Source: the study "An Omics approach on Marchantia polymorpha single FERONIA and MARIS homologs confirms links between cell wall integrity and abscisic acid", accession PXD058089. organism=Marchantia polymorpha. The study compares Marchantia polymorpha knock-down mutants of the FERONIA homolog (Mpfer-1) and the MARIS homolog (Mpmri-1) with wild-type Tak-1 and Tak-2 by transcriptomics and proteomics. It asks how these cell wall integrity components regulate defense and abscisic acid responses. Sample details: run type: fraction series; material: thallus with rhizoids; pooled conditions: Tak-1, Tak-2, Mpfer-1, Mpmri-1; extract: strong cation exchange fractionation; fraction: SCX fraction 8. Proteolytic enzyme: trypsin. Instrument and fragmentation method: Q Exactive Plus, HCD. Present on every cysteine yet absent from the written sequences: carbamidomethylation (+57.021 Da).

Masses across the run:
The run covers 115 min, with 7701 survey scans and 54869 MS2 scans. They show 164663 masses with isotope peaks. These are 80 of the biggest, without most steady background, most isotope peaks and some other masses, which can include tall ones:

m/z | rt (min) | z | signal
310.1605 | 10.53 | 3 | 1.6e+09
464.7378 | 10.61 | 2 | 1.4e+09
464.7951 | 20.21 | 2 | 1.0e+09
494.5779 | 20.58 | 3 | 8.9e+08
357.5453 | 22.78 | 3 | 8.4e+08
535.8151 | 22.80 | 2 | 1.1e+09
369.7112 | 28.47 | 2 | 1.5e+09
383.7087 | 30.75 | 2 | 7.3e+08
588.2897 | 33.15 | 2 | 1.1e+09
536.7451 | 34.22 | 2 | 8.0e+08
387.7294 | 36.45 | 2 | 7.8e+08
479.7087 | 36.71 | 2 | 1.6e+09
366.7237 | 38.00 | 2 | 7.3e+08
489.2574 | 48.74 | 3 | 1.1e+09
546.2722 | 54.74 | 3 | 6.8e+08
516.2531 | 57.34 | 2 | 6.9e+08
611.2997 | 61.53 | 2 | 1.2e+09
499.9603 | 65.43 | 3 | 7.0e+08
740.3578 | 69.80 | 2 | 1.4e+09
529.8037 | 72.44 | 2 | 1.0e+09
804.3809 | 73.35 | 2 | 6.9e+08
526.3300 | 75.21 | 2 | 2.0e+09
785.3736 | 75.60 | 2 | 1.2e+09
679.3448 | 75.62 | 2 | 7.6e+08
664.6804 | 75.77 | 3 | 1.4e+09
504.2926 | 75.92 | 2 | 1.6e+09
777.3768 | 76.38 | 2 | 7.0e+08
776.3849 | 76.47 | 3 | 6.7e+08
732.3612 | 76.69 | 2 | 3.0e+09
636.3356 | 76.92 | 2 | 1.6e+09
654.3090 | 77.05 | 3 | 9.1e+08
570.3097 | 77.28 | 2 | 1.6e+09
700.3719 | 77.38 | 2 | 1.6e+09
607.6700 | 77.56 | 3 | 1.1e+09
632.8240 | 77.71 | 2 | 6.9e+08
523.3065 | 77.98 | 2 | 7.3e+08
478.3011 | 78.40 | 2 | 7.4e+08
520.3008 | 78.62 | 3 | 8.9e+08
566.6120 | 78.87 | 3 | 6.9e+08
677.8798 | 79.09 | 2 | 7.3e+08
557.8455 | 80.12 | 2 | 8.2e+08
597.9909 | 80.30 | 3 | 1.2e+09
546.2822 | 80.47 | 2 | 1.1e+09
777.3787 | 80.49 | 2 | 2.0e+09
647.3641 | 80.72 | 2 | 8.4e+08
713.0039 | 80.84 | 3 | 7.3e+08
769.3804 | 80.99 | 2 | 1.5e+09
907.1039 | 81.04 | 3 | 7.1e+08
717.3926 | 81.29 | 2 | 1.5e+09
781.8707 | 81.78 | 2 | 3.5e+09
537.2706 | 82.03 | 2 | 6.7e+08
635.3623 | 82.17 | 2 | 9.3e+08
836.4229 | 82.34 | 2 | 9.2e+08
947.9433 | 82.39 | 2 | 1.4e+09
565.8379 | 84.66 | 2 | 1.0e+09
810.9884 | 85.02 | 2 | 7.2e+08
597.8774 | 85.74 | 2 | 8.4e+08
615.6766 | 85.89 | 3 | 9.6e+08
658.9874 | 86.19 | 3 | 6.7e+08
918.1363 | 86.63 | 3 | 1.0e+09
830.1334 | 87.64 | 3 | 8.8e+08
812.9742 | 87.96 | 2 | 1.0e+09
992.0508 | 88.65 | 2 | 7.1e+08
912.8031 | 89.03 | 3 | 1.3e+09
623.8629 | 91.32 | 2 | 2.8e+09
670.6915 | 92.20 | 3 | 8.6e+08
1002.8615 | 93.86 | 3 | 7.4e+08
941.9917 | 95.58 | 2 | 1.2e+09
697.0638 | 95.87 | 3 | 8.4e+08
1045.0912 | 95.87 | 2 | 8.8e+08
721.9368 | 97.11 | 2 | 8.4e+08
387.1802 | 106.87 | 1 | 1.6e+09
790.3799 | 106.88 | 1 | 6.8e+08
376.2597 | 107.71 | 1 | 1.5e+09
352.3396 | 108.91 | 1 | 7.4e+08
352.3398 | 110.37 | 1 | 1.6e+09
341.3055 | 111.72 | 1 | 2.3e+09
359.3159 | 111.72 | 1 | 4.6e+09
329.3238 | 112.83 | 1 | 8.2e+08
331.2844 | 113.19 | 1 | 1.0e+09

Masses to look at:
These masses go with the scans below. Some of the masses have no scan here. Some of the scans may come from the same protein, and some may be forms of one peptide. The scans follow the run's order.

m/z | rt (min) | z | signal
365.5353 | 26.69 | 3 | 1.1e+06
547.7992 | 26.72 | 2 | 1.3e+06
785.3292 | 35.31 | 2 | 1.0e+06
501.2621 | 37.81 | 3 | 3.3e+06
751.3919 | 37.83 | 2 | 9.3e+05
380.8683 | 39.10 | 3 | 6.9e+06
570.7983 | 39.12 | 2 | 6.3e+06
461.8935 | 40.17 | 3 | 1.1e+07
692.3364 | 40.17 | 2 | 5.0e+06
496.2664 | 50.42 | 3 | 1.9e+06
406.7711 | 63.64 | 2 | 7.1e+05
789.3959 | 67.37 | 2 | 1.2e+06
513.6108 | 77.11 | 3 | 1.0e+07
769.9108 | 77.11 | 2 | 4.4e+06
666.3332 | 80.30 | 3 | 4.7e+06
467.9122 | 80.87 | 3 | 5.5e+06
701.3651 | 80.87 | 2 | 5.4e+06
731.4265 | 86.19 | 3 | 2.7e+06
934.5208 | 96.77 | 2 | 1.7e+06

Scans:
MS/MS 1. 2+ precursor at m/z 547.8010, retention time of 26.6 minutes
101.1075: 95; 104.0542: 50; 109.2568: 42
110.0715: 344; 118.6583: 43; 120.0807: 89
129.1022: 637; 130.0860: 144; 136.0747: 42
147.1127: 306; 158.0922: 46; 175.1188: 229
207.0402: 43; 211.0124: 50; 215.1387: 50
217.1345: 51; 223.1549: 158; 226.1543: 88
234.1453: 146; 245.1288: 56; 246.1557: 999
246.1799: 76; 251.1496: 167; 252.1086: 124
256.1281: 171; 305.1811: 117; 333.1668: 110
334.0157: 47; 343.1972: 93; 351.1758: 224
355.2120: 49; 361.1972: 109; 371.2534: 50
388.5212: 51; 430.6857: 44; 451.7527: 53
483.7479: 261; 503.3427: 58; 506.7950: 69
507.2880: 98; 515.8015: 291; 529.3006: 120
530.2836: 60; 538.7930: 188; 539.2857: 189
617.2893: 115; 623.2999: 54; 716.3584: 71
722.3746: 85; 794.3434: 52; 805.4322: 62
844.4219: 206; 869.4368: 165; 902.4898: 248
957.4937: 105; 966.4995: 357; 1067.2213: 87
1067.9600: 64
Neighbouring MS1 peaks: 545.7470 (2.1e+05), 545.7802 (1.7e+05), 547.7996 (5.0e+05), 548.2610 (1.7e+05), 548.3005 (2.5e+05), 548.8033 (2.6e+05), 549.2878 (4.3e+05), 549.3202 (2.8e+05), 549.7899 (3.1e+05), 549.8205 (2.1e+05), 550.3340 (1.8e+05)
Proposed sequence: KPFVM(ox)ETVK
Estimated confidence: almost certain
Other possibilities: nothing close
Matched peaks: 147.1127: y1; 246.1799: y2; 623.2999: y5; 722.3746: y6; 869.4368: y7; 966.4995: y8; 483.7479: y8^2; 226.1543: b2; 129.1022: y1-18; 130.0860: y1-17; 902.4898: y8-64; 451.7527: y8-64^2; 355.2120: b3-18; 101.1075: a1; 515.8015: p-64^2; 538.7930: p-18^2; 539.2857: p-17^2; 104.0542: imm M; 120.0807: imm F

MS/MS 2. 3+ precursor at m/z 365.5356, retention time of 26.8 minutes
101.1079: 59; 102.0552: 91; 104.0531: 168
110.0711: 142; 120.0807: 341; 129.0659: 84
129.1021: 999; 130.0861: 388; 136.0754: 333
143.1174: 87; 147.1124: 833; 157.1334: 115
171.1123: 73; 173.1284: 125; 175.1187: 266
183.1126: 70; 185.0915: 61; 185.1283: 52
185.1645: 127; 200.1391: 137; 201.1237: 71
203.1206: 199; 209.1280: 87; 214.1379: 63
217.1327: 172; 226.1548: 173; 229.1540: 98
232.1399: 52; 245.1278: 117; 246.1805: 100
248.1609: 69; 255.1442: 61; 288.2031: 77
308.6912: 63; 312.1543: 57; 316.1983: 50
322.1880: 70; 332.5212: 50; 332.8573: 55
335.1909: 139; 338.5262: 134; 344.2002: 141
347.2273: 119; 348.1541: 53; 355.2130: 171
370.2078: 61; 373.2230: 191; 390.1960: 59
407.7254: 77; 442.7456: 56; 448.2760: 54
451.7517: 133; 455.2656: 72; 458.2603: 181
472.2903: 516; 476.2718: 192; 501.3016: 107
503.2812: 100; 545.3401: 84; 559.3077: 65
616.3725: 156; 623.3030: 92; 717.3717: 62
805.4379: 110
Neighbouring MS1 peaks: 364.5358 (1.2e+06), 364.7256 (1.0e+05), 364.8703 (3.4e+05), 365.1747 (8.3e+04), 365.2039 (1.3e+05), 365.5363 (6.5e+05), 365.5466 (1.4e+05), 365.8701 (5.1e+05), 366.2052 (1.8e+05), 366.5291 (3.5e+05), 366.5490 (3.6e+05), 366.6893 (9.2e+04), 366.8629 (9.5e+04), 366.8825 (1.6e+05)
The same neutral mass as scan 1, in a different charge state and at about the same time. The peaks in common include that scan's b2, y1, y2 and y5.
Proposed sequence: KPFVM(ox)ETVK
Estimated confidence: almost certain
Other possibilities: nothing close
Matched peaks: 147.1124: y1; 246.1805: y2; 347.2273: y3; 476.2718: y4; 623.3030: y5; 312.1543: y5^2; 226.1548: b2; 373.2230: b3; 472.2903: b4; 129.1021: y1-18; 130.0861: y1-17; 229.1540: y2-17; 458.2603: y4-18; 559.3077: y5-64; 805.4379: y7-64; 209.1280: b2-17; 355.2130: b3-18; 455.2656: b4-17; 101.1079: a1; 344.2002: p-64^3; 173.1284: internal TV-28; 183.1126: internal TV-18; 201.1237: internal TV; 217.1327: internal PF-28; 245.1278: internal PF; 102.0552: imm E; 104.0531: imm M; 120.0807: imm F

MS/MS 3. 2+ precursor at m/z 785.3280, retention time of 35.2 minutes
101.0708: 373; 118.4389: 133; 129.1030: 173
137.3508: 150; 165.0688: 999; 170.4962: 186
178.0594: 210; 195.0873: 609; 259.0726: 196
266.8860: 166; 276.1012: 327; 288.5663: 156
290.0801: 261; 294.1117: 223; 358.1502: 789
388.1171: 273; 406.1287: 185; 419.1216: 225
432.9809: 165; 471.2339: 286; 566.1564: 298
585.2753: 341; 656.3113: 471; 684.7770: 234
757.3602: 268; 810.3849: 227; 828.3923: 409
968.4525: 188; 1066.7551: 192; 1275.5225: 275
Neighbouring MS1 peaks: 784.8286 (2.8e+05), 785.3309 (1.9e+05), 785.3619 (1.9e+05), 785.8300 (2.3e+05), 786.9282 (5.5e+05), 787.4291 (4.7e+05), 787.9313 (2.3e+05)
Proposed sequence: not identified

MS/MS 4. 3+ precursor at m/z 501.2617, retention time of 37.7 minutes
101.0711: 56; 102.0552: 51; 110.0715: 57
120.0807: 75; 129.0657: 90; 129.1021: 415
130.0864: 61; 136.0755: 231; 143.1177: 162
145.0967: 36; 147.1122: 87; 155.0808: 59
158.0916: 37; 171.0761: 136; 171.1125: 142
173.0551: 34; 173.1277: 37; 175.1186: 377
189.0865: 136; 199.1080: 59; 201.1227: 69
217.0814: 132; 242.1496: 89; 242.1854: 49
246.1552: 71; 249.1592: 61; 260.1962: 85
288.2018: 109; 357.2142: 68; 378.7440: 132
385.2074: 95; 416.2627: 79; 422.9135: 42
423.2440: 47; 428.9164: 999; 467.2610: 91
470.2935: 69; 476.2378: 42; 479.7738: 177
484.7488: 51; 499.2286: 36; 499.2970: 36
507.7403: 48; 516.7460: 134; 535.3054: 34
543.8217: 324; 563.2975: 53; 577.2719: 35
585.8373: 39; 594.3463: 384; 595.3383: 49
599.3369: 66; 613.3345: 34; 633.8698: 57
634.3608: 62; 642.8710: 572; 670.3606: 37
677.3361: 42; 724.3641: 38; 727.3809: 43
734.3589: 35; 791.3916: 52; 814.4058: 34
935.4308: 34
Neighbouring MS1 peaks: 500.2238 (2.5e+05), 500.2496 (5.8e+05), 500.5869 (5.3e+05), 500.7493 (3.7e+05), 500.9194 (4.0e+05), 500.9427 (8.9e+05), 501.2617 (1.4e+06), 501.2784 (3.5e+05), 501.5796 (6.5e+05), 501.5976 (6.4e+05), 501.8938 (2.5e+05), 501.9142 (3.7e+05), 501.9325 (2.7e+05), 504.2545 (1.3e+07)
Proposed sequence: LKDLPGSGGNM(ox)QIR
Estimated confidence: highly likely
Other possibilities: nothing close
Matched peaks: 175.1186: y1; 288.2018: y2; 416.2627: y3; 563.2975: y4; 677.3361: y5; 734.3589: y6; 791.3916: y7; 935.4308: y9; 516.7460: y10^2; 242.1854: b2; 357.2142: b3; 470.2935: b4; 158.0916: y1-17; 499.2970: y4-64; 670.3606: y6-64; 727.3809: y7-64; 484.7488: y10-64^2; 507.7403: y10-18^2; 101.0711: imm Q

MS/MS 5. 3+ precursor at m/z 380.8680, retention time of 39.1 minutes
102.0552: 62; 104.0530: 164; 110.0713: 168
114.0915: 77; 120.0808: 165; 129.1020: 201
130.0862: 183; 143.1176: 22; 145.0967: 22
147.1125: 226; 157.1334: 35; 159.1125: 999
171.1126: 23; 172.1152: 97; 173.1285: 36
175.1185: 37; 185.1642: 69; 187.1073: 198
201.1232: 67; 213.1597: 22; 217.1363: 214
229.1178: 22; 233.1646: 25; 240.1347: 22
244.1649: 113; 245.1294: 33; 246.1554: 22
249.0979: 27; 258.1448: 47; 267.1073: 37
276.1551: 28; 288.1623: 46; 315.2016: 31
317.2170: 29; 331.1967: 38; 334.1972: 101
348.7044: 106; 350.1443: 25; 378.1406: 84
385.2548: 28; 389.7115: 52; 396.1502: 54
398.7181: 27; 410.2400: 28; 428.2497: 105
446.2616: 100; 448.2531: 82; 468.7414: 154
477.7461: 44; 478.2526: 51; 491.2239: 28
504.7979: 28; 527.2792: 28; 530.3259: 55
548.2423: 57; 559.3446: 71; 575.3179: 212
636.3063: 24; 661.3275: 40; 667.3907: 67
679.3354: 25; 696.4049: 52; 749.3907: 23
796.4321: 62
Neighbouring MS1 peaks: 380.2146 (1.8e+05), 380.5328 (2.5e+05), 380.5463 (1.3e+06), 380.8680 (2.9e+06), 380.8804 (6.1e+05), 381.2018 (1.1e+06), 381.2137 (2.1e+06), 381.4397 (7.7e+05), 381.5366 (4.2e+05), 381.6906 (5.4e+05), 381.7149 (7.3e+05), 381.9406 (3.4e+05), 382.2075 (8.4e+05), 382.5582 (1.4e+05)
Proposed sequence: SVEEHLGLEK
Estimated confidence: almost certain
Other possibilities: nothing close
Matched peaks: 147.1125: y1; 276.1551: y2; 446.2616: y4; 559.3446: y5; 696.4049: y6; 348.7044: y6^2; 477.7461: y8^2; 527.2792: y9^2; 187.1073: b2; 129.1020: y1-18; 130.0862: y1-17; 258.1448: y2-18; 428.2497: y4-18; 468.7414: y8-18^2; 159.1125: a2; 143.1176: internal LG-28; 171.1126: internal LG; 201.1232: internal VE-28; 229.1178: internal VE; 249.0979: internal EH-18; 267.1073: internal EH; 378.1406: internal EEH-18; 396.1502: internal EEH; 102.0552: imm E; 110.0713: imm H; 478.2526: y8^2 M+1

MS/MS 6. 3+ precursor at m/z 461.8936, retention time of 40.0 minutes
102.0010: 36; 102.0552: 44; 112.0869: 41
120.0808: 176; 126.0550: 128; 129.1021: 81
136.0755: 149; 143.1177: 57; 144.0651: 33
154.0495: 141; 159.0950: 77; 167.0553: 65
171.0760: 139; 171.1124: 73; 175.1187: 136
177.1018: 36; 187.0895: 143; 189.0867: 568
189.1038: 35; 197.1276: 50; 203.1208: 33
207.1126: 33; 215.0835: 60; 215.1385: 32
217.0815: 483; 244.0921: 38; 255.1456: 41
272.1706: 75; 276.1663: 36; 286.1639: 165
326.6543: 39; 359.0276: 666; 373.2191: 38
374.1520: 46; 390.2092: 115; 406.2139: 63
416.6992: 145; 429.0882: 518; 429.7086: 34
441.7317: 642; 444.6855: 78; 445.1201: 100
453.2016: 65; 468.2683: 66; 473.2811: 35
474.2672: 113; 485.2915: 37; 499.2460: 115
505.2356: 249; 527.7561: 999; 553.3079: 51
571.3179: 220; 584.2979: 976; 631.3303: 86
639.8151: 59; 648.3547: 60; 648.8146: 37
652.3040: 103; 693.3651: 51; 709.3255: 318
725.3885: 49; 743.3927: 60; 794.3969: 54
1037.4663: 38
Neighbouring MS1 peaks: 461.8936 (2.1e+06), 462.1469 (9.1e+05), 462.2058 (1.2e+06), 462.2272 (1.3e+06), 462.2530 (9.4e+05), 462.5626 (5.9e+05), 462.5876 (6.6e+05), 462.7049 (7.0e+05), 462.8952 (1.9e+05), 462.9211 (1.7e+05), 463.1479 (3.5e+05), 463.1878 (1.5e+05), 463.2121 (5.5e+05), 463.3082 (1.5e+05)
Proposed sequence: SEIGDAYYGRPR
Estimated confidence: almost certain
Other possibilities: nothing close
Matched peaks: 175.1187: y1; 272.1706: y2; 485.2915: y4; 648.3547: y5; 406.2139: y6^2; 441.7317: y7^2; 499.2460: y8^2; 527.7561: y9^2; 584.2979: y10^2; 648.8146: y11^2; 217.0815: b2; 255.1456: y2-17; 468.2683: y4-17; 631.3303: y5-17; 794.3969: y6-17; 1037.4663: y9-17; 639.8151: y11-18^2; 189.0867: a2; 143.1177: internal IG-28; 171.1124: internal IG; 244.0921: internal GDA; 102.0552: imm E; 112.0869: imm R-17; 136.0755: imm Y

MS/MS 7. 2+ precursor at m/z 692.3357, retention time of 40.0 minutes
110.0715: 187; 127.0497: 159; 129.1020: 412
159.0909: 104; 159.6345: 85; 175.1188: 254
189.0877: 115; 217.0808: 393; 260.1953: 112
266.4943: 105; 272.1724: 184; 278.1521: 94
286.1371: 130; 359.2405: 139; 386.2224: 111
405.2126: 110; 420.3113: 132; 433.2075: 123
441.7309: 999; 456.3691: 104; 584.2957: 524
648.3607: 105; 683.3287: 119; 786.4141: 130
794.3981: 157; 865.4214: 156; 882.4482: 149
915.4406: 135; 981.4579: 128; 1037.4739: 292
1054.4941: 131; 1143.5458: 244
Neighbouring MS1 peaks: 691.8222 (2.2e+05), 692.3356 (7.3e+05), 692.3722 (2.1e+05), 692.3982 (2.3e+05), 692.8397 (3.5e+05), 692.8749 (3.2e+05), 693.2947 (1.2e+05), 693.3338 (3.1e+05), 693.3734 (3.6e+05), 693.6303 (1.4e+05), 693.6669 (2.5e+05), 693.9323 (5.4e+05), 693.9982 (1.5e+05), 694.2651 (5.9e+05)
The same neutral mass as scan 6, in a different charge state and at about the same time. The peaks in common include scan 6's b2, y1, y2, y5, y7^2 and y10^2.
Proposed sequence: SEIGDAYYGRPR
Estimated confidence: almost certain
Other possibilities: nothing close
Matched peaks: 175.1188: y1; 272.1724: y2; 648.3607: y5; 882.4482: y7; 441.7309: y7^2; 1054.4941: y9; 584.2957: y10^2; 217.0808: b2; 794.3981: y6-17; 865.4214: y7-17; 1037.4739: y9-17; 189.0877: a2; 683.3287: p-18^2; 286.1371: internal IGD

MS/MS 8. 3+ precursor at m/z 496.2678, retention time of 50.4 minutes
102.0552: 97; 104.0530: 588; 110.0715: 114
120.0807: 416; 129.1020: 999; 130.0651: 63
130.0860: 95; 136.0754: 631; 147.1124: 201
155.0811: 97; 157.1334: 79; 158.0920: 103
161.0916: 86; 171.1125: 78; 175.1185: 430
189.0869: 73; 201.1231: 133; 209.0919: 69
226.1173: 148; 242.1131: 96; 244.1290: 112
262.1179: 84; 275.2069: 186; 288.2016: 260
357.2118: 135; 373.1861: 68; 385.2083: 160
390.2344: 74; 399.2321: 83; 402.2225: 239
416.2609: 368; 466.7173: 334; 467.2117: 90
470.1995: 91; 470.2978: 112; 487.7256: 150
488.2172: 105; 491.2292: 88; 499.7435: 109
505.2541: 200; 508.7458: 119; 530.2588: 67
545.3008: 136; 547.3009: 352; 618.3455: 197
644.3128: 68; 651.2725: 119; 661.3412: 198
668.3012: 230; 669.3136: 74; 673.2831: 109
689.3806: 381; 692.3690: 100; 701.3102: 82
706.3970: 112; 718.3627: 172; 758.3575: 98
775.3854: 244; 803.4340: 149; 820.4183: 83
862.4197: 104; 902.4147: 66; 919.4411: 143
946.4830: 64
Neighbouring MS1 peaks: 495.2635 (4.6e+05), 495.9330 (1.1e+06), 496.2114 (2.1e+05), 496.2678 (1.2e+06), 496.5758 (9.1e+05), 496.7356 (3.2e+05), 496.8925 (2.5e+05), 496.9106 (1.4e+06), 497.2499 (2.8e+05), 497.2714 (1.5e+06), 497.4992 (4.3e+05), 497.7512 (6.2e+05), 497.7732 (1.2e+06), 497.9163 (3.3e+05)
Proposed sequence: LKDLPGSGGNMQIR isolated at M+1
Estimated confidence: almost certain
Other possibilities: nothing close
Matched peaks: 175.1185: y1; 288.2016: y2; 416.2609: y3; 547.3009: y4; 661.3412: y5; 718.3627: y6; 775.3854: y7; 862.4197: y8; 919.4411: y9; 508.7458: y10^2; 357.2118: b3; 470.2978: b4; 158.0920: y1-17; 399.2321: y3-17; 644.3128: y5-17; 758.3575: y7-17; 902.4147: y9-17; 499.7435: y10-18^2; 242.1131: internal PGS; 470.1995: internal PGSGGN; 104.0530: imm M

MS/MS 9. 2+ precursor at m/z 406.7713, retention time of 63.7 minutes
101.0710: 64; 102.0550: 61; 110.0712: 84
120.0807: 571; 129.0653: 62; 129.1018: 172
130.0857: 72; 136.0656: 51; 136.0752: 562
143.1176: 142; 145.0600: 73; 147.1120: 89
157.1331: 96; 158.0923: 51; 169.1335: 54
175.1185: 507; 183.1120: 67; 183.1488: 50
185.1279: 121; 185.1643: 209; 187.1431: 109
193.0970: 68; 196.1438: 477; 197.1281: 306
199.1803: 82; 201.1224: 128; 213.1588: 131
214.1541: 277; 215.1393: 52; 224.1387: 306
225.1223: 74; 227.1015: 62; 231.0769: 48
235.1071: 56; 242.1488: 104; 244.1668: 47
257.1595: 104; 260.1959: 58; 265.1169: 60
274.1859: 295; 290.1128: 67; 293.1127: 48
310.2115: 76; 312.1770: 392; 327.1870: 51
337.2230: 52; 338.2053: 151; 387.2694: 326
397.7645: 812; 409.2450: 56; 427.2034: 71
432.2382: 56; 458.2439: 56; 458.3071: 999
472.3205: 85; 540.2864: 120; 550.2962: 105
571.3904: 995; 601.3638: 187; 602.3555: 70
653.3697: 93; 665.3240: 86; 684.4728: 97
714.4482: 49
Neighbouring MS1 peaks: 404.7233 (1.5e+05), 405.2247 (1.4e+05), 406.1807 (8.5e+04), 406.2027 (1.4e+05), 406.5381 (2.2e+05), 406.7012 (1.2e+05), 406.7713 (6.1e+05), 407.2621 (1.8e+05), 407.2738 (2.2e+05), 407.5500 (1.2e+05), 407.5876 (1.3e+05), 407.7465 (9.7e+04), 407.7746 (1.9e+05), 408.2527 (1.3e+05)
Proposed sequence: QLIALVR
Estimated confidence: almost certain
Other possibilities: nothing close
Matched peaks: 175.1185: y1; 274.1859: y2; 387.2694: y3; 458.3071: y4; 571.3904: y5; 684.4728: y6; 242.1488: b2; 158.0923: y1-17; 257.1595: y2-17; 224.1387: b2-18; 225.1223: b2-17; 337.2230: b3-18; 338.2053: b3-17; 409.2450: b4-17; 101.0710: a1; 214.1541: a2; 397.7645: p-18^2; 157.1331: internal IA-28; 185.1279: internal IA; 185.1643: internal LV-28; 213.1588: internal LV

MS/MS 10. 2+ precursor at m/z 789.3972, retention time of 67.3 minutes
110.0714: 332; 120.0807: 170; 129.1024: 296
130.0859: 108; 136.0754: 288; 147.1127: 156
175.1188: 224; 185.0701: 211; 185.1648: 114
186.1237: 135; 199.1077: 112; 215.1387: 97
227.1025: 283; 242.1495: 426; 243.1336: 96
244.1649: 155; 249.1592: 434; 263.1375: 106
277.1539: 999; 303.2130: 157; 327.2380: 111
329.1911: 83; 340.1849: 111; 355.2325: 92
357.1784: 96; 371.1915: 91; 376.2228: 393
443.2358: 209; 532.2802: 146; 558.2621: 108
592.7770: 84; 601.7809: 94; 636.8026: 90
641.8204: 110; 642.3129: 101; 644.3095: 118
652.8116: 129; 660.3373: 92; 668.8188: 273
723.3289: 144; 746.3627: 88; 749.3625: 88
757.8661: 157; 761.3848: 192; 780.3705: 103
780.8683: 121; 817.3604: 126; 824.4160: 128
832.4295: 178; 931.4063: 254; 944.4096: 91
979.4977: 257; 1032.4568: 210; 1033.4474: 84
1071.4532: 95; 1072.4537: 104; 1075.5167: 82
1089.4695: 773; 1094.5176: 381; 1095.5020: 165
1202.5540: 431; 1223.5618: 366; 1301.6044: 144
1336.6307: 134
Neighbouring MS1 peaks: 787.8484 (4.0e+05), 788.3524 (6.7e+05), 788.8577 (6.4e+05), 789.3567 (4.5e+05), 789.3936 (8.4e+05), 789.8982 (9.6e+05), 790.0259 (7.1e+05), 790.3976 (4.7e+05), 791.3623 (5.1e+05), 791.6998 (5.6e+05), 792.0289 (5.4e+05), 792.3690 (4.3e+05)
Proposed sequence: LYVLGTNCVDNGPR
Estimated confidence: highly likely
Other possibilities: nothing close
Matched peaks: 175.1188: y1; 329.1911: y3; 443.2358: y4; 558.2621: y5; 817.3604: y7; 931.4063: y8; 1032.4568: y9; 1089.4695: y10; 1202.5540: y11; 601.7809: y11^2; 277.1539: b2; 376.2228: b3; 1071.4532: y10-18; 1072.4537: y10-17; 592.7770: y11-18^2; 642.3129: y12-18^2; 249.1592: a2; 780.8683: p-17^2; 263.1375: internal YV; 136.0754: imm Y
Probable second peptide in the scan: AGILEDFATQGGDRK, charge 2, m/z 789.40; its peaks: 147.1127: y1; 242.1495: b3; 303.2130: y2; 355.2325: b4; 532.2802: y5; 660.3373: y6; 761.3848: y7; 832.4295: y8; 979.4977: y9; 1094.5176: y10; 1223.5618: y11

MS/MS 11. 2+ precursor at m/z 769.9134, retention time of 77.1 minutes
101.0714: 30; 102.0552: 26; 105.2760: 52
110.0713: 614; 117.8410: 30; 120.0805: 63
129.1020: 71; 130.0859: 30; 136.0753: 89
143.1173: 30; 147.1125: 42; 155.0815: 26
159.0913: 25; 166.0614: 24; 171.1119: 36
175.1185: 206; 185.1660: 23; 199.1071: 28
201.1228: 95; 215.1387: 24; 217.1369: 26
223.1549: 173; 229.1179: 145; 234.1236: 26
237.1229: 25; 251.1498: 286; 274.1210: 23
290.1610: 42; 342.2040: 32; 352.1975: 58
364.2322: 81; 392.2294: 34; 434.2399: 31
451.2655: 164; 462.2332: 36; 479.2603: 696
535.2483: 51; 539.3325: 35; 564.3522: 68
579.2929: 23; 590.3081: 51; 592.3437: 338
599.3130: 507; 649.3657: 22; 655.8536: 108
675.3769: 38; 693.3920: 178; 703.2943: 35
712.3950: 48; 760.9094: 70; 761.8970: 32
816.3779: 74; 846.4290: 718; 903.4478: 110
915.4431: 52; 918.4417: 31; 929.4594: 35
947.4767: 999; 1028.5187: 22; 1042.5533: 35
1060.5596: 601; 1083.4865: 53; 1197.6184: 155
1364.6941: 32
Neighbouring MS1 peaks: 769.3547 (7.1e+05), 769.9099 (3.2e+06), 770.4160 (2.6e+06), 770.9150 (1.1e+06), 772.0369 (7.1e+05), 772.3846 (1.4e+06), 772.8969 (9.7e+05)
Proposed sequence: DLLHITPTISTGDR
Estimated confidence: almost certain
Other possibilities: nothing close
Matched peaks: 175.1185: y1; 535.2483: y5; 846.4290: y8; 947.4767: y9; 1060.5596: y10; 1197.6184: y11; 599.3130: y11^2; 655.8536: y12^2; 712.3950: y13^2; 229.1179: b2; 342.2040: b3; 479.2603: b4; 592.3437: b5; 693.3920: b6; 1364.6941: b13; 929.4594: y9-18; 1042.5533: y10-18; 590.3081: y11-18^2; 675.3769: b6-18; 201.1228: a2; 451.2655: a4; 564.3522: a5; 760.9094: p-18^2; 171.1119: internal TP-28; 199.1071: internal TP; 215.1387: internal IT; 223.1549: internal LH-28; 251.1498: internal LH; 352.1975: internal HIT; 364.2322: internal LLH; 110.0713: imm H

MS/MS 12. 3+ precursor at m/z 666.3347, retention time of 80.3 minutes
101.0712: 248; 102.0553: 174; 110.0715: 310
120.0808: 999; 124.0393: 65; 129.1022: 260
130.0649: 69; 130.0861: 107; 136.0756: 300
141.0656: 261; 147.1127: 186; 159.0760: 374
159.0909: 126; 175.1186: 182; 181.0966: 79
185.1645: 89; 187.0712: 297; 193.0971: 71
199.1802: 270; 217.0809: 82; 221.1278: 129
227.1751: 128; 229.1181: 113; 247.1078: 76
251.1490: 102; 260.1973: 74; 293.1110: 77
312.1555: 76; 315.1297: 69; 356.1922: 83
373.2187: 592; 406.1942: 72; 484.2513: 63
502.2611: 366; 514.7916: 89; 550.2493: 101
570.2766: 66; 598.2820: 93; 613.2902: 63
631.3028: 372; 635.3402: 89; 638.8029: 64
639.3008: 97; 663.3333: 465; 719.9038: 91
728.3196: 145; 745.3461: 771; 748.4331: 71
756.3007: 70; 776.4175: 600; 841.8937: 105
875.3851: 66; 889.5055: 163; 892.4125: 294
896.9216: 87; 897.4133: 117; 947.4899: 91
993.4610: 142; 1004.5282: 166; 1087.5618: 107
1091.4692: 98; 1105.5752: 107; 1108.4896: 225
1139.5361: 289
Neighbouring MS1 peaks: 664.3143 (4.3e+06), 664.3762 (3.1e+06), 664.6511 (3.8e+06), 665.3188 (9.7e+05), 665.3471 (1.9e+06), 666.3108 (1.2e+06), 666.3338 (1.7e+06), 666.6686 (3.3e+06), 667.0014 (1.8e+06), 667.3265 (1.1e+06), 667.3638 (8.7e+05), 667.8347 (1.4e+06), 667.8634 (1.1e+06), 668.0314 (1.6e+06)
Proposed sequence: KEEYILLDTFNEEPTR
Estimated confidence: almost certain
Other possibilities: nothing close
Matched peaks: 175.1186: y1; 373.2187: y3; 502.2611: y4; 631.3028: y5; 745.3461: y6; 892.4125: y7; 993.4610: y8; 1108.4896: y9; 550.2493: b4; 663.3333: b5; 776.4175: b6; 889.5055: b7; 1004.5282: b8; 1105.5752: b9; 356.1922: y3-17; 484.2513: y4-18; 613.2902: y5-18; 728.3196: y6-17; 875.3851: y7-17; 1091.4692: y9-17; 1087.5618: b9-18; 635.3402: a5; 199.1802: internal IL-28; 217.0809: internal DT; 227.1751: internal IL; 229.1181: internal LD; 293.1110: internal EY; 406.1942: internal EYI; 102.0553: imm E; 120.0808: imm F; 136.0756: imm Y

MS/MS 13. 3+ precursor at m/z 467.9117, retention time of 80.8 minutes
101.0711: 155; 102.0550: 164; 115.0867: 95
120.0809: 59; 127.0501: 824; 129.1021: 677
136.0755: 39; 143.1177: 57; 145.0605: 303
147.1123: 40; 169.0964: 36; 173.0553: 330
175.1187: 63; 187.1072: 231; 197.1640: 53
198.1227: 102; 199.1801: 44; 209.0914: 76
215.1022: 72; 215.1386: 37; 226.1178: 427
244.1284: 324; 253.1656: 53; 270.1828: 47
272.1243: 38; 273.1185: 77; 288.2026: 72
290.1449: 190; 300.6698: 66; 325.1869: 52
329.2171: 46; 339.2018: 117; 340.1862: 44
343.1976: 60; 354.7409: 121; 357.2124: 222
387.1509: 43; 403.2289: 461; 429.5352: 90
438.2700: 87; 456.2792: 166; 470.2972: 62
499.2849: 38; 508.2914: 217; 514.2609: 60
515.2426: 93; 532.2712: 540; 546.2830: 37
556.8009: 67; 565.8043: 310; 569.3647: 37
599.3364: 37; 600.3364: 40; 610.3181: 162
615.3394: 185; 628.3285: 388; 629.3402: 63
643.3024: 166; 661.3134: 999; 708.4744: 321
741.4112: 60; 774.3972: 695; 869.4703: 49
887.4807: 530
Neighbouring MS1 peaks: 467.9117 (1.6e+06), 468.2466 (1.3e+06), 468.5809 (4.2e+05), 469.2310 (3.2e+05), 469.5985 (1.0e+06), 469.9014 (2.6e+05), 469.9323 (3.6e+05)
Proposed sequence: GDVDKLIEELRD
Estimated confidence: almost certain
Other possibilities: nothing close
Matched peaks: 290.1449: y2; 403.2289: y3; 532.2712: y4; 661.3134: y5; 774.3972: y6; 887.4807: y7; 508.2914: y8^2; 565.8043: y9^2; 615.3394: y10^2; 173.0553: b2; 272.1243: b3; 387.1509: b4; 515.2426: b5; 628.3285: b6; 741.4112: b7; 273.1185: y2-17; 514.2609: y4-18; 643.3024: y5-18; 869.4703: y7-18; 499.2849: y8-18^2; 610.3181: b6-18; 145.0605: a2; 244.1284: a3; 600.3364: a6; 187.1072: internal DV-28; 215.1022: internal DV; 343.1976: internal VDK; 357.2124: internal DKL; 456.2792: internal VDKL; 470.2972: internal DKLI; 102.0550: imm E

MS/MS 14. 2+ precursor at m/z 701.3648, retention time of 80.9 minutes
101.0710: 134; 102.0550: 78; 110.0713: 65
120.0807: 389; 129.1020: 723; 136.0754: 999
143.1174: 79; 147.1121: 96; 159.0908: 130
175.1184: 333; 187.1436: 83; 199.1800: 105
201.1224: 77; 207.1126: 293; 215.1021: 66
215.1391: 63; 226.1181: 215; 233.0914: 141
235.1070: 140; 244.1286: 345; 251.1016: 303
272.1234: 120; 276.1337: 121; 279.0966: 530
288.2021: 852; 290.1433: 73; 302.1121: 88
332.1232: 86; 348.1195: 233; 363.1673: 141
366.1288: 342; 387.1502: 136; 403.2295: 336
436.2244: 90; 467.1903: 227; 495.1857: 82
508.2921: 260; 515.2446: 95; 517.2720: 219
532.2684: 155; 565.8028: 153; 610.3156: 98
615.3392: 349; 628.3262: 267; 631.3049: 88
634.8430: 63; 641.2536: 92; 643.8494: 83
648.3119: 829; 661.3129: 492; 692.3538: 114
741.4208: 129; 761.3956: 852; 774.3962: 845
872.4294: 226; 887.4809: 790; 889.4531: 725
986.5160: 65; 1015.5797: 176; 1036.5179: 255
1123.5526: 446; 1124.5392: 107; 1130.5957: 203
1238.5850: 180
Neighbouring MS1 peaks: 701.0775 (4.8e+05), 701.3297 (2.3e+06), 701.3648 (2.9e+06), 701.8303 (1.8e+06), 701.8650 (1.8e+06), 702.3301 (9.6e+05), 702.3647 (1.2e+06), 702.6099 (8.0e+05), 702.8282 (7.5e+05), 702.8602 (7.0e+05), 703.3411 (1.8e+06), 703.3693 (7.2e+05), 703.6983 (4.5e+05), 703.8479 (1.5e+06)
Same neutral mass as scan 13, in a different charge state and at about the same time. The peaks in common include that scan's y3, y4, y5, y6, y7, y8^2, y9^2 and y10^2.
Proposed sequence: GDVDKLIEELRD
Estimated confidence: almost certain
Other possibilities: nothing close
Matched peaks: 290.1433: y2; 403.2295: y3; 532.2684: y4; 661.3129: y5; 774.3962: y6; 887.4809: y7; 1015.5797: y8; 508.2921: y8^2; 1130.5957: y9; 565.8028: y9^2; 615.3392: y10^2; 272.1234: b3; 387.1502: b4; 515.2446: b5; 628.3262: b6; 634.8430: b11^2; 610.3156: b6-18; 244.1286: a3; 692.3538: p-18^2; 102.0550: imm E
Probable second peptide in the scan: YDSFQIMNDIR, charge 2, m/z 701.33; its peaks: 175.1184: y1; 279.0966: b2; 288.2021: y2; 366.1288: b3; 517.2720: y4; 641.2536: b5; 648.3119: y5; 761.3956: y6; 889.4531: y7; 1036.5179: y8; 1123.5526: y9; 1238.5850: y10

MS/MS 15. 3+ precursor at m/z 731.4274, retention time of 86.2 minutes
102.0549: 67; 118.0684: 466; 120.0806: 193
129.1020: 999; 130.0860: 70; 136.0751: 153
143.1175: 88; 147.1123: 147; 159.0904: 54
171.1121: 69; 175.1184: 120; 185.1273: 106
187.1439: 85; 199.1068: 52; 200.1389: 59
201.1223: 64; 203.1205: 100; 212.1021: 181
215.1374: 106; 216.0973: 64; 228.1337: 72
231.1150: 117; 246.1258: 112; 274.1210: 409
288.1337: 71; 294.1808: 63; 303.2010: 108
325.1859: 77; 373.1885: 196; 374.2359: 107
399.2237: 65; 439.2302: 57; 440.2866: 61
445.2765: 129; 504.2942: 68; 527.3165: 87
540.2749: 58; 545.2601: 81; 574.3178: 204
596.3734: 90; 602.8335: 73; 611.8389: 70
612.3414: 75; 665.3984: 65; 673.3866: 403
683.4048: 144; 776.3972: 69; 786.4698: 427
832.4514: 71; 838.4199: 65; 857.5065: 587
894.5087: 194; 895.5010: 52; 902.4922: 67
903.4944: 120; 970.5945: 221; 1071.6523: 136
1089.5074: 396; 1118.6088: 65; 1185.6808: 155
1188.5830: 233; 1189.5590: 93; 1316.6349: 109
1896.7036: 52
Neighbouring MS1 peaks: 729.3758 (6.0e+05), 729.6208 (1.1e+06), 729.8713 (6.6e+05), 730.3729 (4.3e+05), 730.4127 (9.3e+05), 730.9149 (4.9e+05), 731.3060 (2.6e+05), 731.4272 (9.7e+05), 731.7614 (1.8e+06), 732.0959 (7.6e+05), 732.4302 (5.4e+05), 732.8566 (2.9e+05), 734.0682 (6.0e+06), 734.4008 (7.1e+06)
Proposed sequence: GVKPTLSPNLNTLALVEAAGVK
Estimated confidence: almost certain
Other possibilities: nothing close
Matched peaks: 147.1123: y1; 303.2010: y3; 374.2359: y4; 445.2765: y5; 574.3178: y6; 673.3866: y7; 786.4698: y8; 857.5065: y9; 970.5945: y10; 1071.6523: y11; 1185.6808: y12; 596.3734: b6; 683.4048: b7; 894.5087: b9; 504.2942: b10^2; 611.8389: b12^2; 130.0860: y1-17; 527.3165: y11-18^2; 665.3984: b7-18; 602.8335: b12-18^2; 129.1020: a2; 171.1121: internal PT-28; 185.1273: internal LA; 187.1439: internal TL-28; 199.1068: internal PT; 200.1389: internal NL-28; 201.1223: internal LS; 212.1021: internal PN; 215.1374: internal TL; 216.0973: internal NT; 228.1337: internal NL; 325.1859: internal PNL; 399.2237: internal PTLS; 439.2302: internal PNLN; 440.2866: internal KPTL; 540.2749: internal PNLNT; 102.0549: imm E; 612.3414: b12^2 M+1

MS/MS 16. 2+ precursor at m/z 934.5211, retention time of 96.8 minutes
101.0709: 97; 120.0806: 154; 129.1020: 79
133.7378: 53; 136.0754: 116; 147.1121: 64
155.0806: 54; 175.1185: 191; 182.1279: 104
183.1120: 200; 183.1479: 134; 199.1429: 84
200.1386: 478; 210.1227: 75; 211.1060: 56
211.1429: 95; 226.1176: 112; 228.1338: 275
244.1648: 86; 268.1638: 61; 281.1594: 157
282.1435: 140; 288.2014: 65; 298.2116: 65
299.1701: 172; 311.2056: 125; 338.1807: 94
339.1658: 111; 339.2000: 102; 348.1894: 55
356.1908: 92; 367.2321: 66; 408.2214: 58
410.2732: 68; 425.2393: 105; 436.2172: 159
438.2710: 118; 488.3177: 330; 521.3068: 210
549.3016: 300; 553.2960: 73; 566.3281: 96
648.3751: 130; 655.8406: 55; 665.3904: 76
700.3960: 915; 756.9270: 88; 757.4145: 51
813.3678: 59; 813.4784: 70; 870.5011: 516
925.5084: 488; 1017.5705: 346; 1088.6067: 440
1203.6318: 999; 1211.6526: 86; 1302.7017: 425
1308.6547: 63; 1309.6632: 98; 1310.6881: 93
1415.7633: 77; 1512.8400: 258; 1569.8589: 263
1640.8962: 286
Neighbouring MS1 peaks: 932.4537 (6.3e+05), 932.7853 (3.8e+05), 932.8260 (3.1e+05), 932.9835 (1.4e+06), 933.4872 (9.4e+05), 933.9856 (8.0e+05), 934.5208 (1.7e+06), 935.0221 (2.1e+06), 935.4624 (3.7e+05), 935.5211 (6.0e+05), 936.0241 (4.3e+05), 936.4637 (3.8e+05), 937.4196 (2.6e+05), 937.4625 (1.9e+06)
Proposed sequence: QVAGPLVDAFGIPDSLLR
Estimated confidence: almost certain
Other possibilities: nothing close
Matched peaks: 175.1185: y1; 288.2014: y2; 488.3177: y4; 700.3960: y6; 813.4784: y7; 870.5011: y8; 1017.5705: y9; 1088.6067: y10; 1203.6318: y11; 1302.7017: y12; 1512.8400: y14; 756.9270: y14^2; 1569.8589: y15; 1640.8962: y16; 228.1338: b2; 299.1701: b3; 356.1908: b4; 566.3281: b6; 665.3904: b7; 210.1227: b2-18; 211.1060: b2-17; 281.1594: b3-18; 282.1435: b3-17; 338.1807: b4-18; 339.1658: b4-17; 436.2172: b5-17; 549.3016: b6-17; 648.3751: b7-17; 101.0709: a1; 200.1386: a2; 925.5084: p-18^2; 155.0806: internal GP; 183.1479: internal PL-28; 211.1429: internal PL; 226.1176: internal AGP; 268.1638: internal GPL; 339.2000: internal AGPL; 367.2321: internal GPLV; 425.2393: internal PLVD; 120.0806: imm F

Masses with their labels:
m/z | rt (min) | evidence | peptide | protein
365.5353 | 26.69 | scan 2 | KPFVM(ox)ETVK | Coenzyme F420 hydrogenase/dehydrogenase beta subunit C-terminal domain-containing protein (A0AAF6BVH7)
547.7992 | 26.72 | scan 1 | KPFVM(ox)ETVK | Coenzyme F420 hydrogenase/dehydrogenase beta subunit C-terminal domain-containing protein (A0AAF6BVH7)
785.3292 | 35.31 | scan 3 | no label | -
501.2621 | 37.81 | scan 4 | LKDLPGSGGNM(ox)QIR | adenylate kinase (A0AAF6AVL1)
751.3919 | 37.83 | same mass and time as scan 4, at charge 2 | LKDLPGSGGNM(ox)QIR | adenylate kinase (A0AAF6AVL1)
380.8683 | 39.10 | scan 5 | SVEEHLGLEK | Coenzyme F420 hydrogenase/dehydrogenase beta subunit C-terminal domain-containing protein (A0AAF6BVH7)
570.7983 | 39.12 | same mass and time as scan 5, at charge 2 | SVEEHLGLEK | Coenzyme F420 hydrogenase/dehydrogenase beta subunit C-terminal domain-containing protein (A0AAF6BVH7)
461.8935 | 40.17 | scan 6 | SEIGDAYYGRPR | adenylate kinase (A0AAF6AVL1)
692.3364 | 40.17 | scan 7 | SEIGDAYYGRPR | adenylate kinase (A0AAF6AVL1)
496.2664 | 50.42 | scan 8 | LKDLPGSGGNMQIR isolated at M+1 | adenylate kinase (A0AAF6AVL1)
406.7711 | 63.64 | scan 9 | QLIALVR | Acyl-coenzyme A oxidase (A0AAF6ANM4)
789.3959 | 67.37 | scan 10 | LYVLGTNCVDNGPR | Coenzyme F420 hydrogenase/dehydrogenase beta subunit C-terminal domain-containing protein (A0AAF6BVH7)
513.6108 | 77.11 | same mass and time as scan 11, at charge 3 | DLLHITPTISTGDR | Coenzyme F420 hydrogenase/dehydrogenase beta subunit C-terminal domain-containing protein (A0AAF6BVH7)
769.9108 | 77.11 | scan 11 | DLLHITPTISTGDR | Coenzyme F420 hydrogenase/dehydrogenase beta subunit C-terminal domain-containing protein (A0AAF6BVH7)
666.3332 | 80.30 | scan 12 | KEEYILLDTFNEEPTR | adenylate kinase (A0AAF6AVL1)
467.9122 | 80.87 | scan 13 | GDVDKLIEELRD | Coenzyme F420 hydrogenase/dehydrogenase beta subunit C-terminal domain-containing protein (A0AAF6BVH7)
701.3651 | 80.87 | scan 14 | GDVDKLIEELRD | Coenzyme F420 hydrogenase/dehydrogenase beta subunit C-terminal domain-containing protein (A0AAF6BVH7)
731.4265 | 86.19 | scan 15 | GVKPTLSPNLNTLALVEAAGVK | Coenzyme F420 hydrogenase/dehydrogenase beta subunit C-terminal domain-containing protein (A0AAF6BVH7)
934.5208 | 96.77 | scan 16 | QVAGPLVDAFGIPDSLLR | Acyl-coenzyme A oxidase (A0AAF6ANM4)

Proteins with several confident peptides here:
- Scans 1, 2, 5, 10, 11, 13, 14 and 15: 6 peptides of Coenzyme F420 hydrogenase/dehydrogenase beta subunit C-terminal domain-containing protein (Mp_7g02790, A0AAF6BVH7). These scans cover residues 191-212, 228-251, 360-382 and 463-474 of its 474 residues.
- Scans 4, 6, 7, 8 and 12: 3 peptides of adenylate kinase (Mp_1g29550, A0AAF6AVL1). These scans cover residues 502-515 and 569-596 of its 615 residues.
- Scans 9 and 16: 2 peptides of Acyl-coenzyme A oxidase (Mp_1g10380, A0AAF6ANM4). These scans cover residues 98-104 and 646-663 of its 684 residues.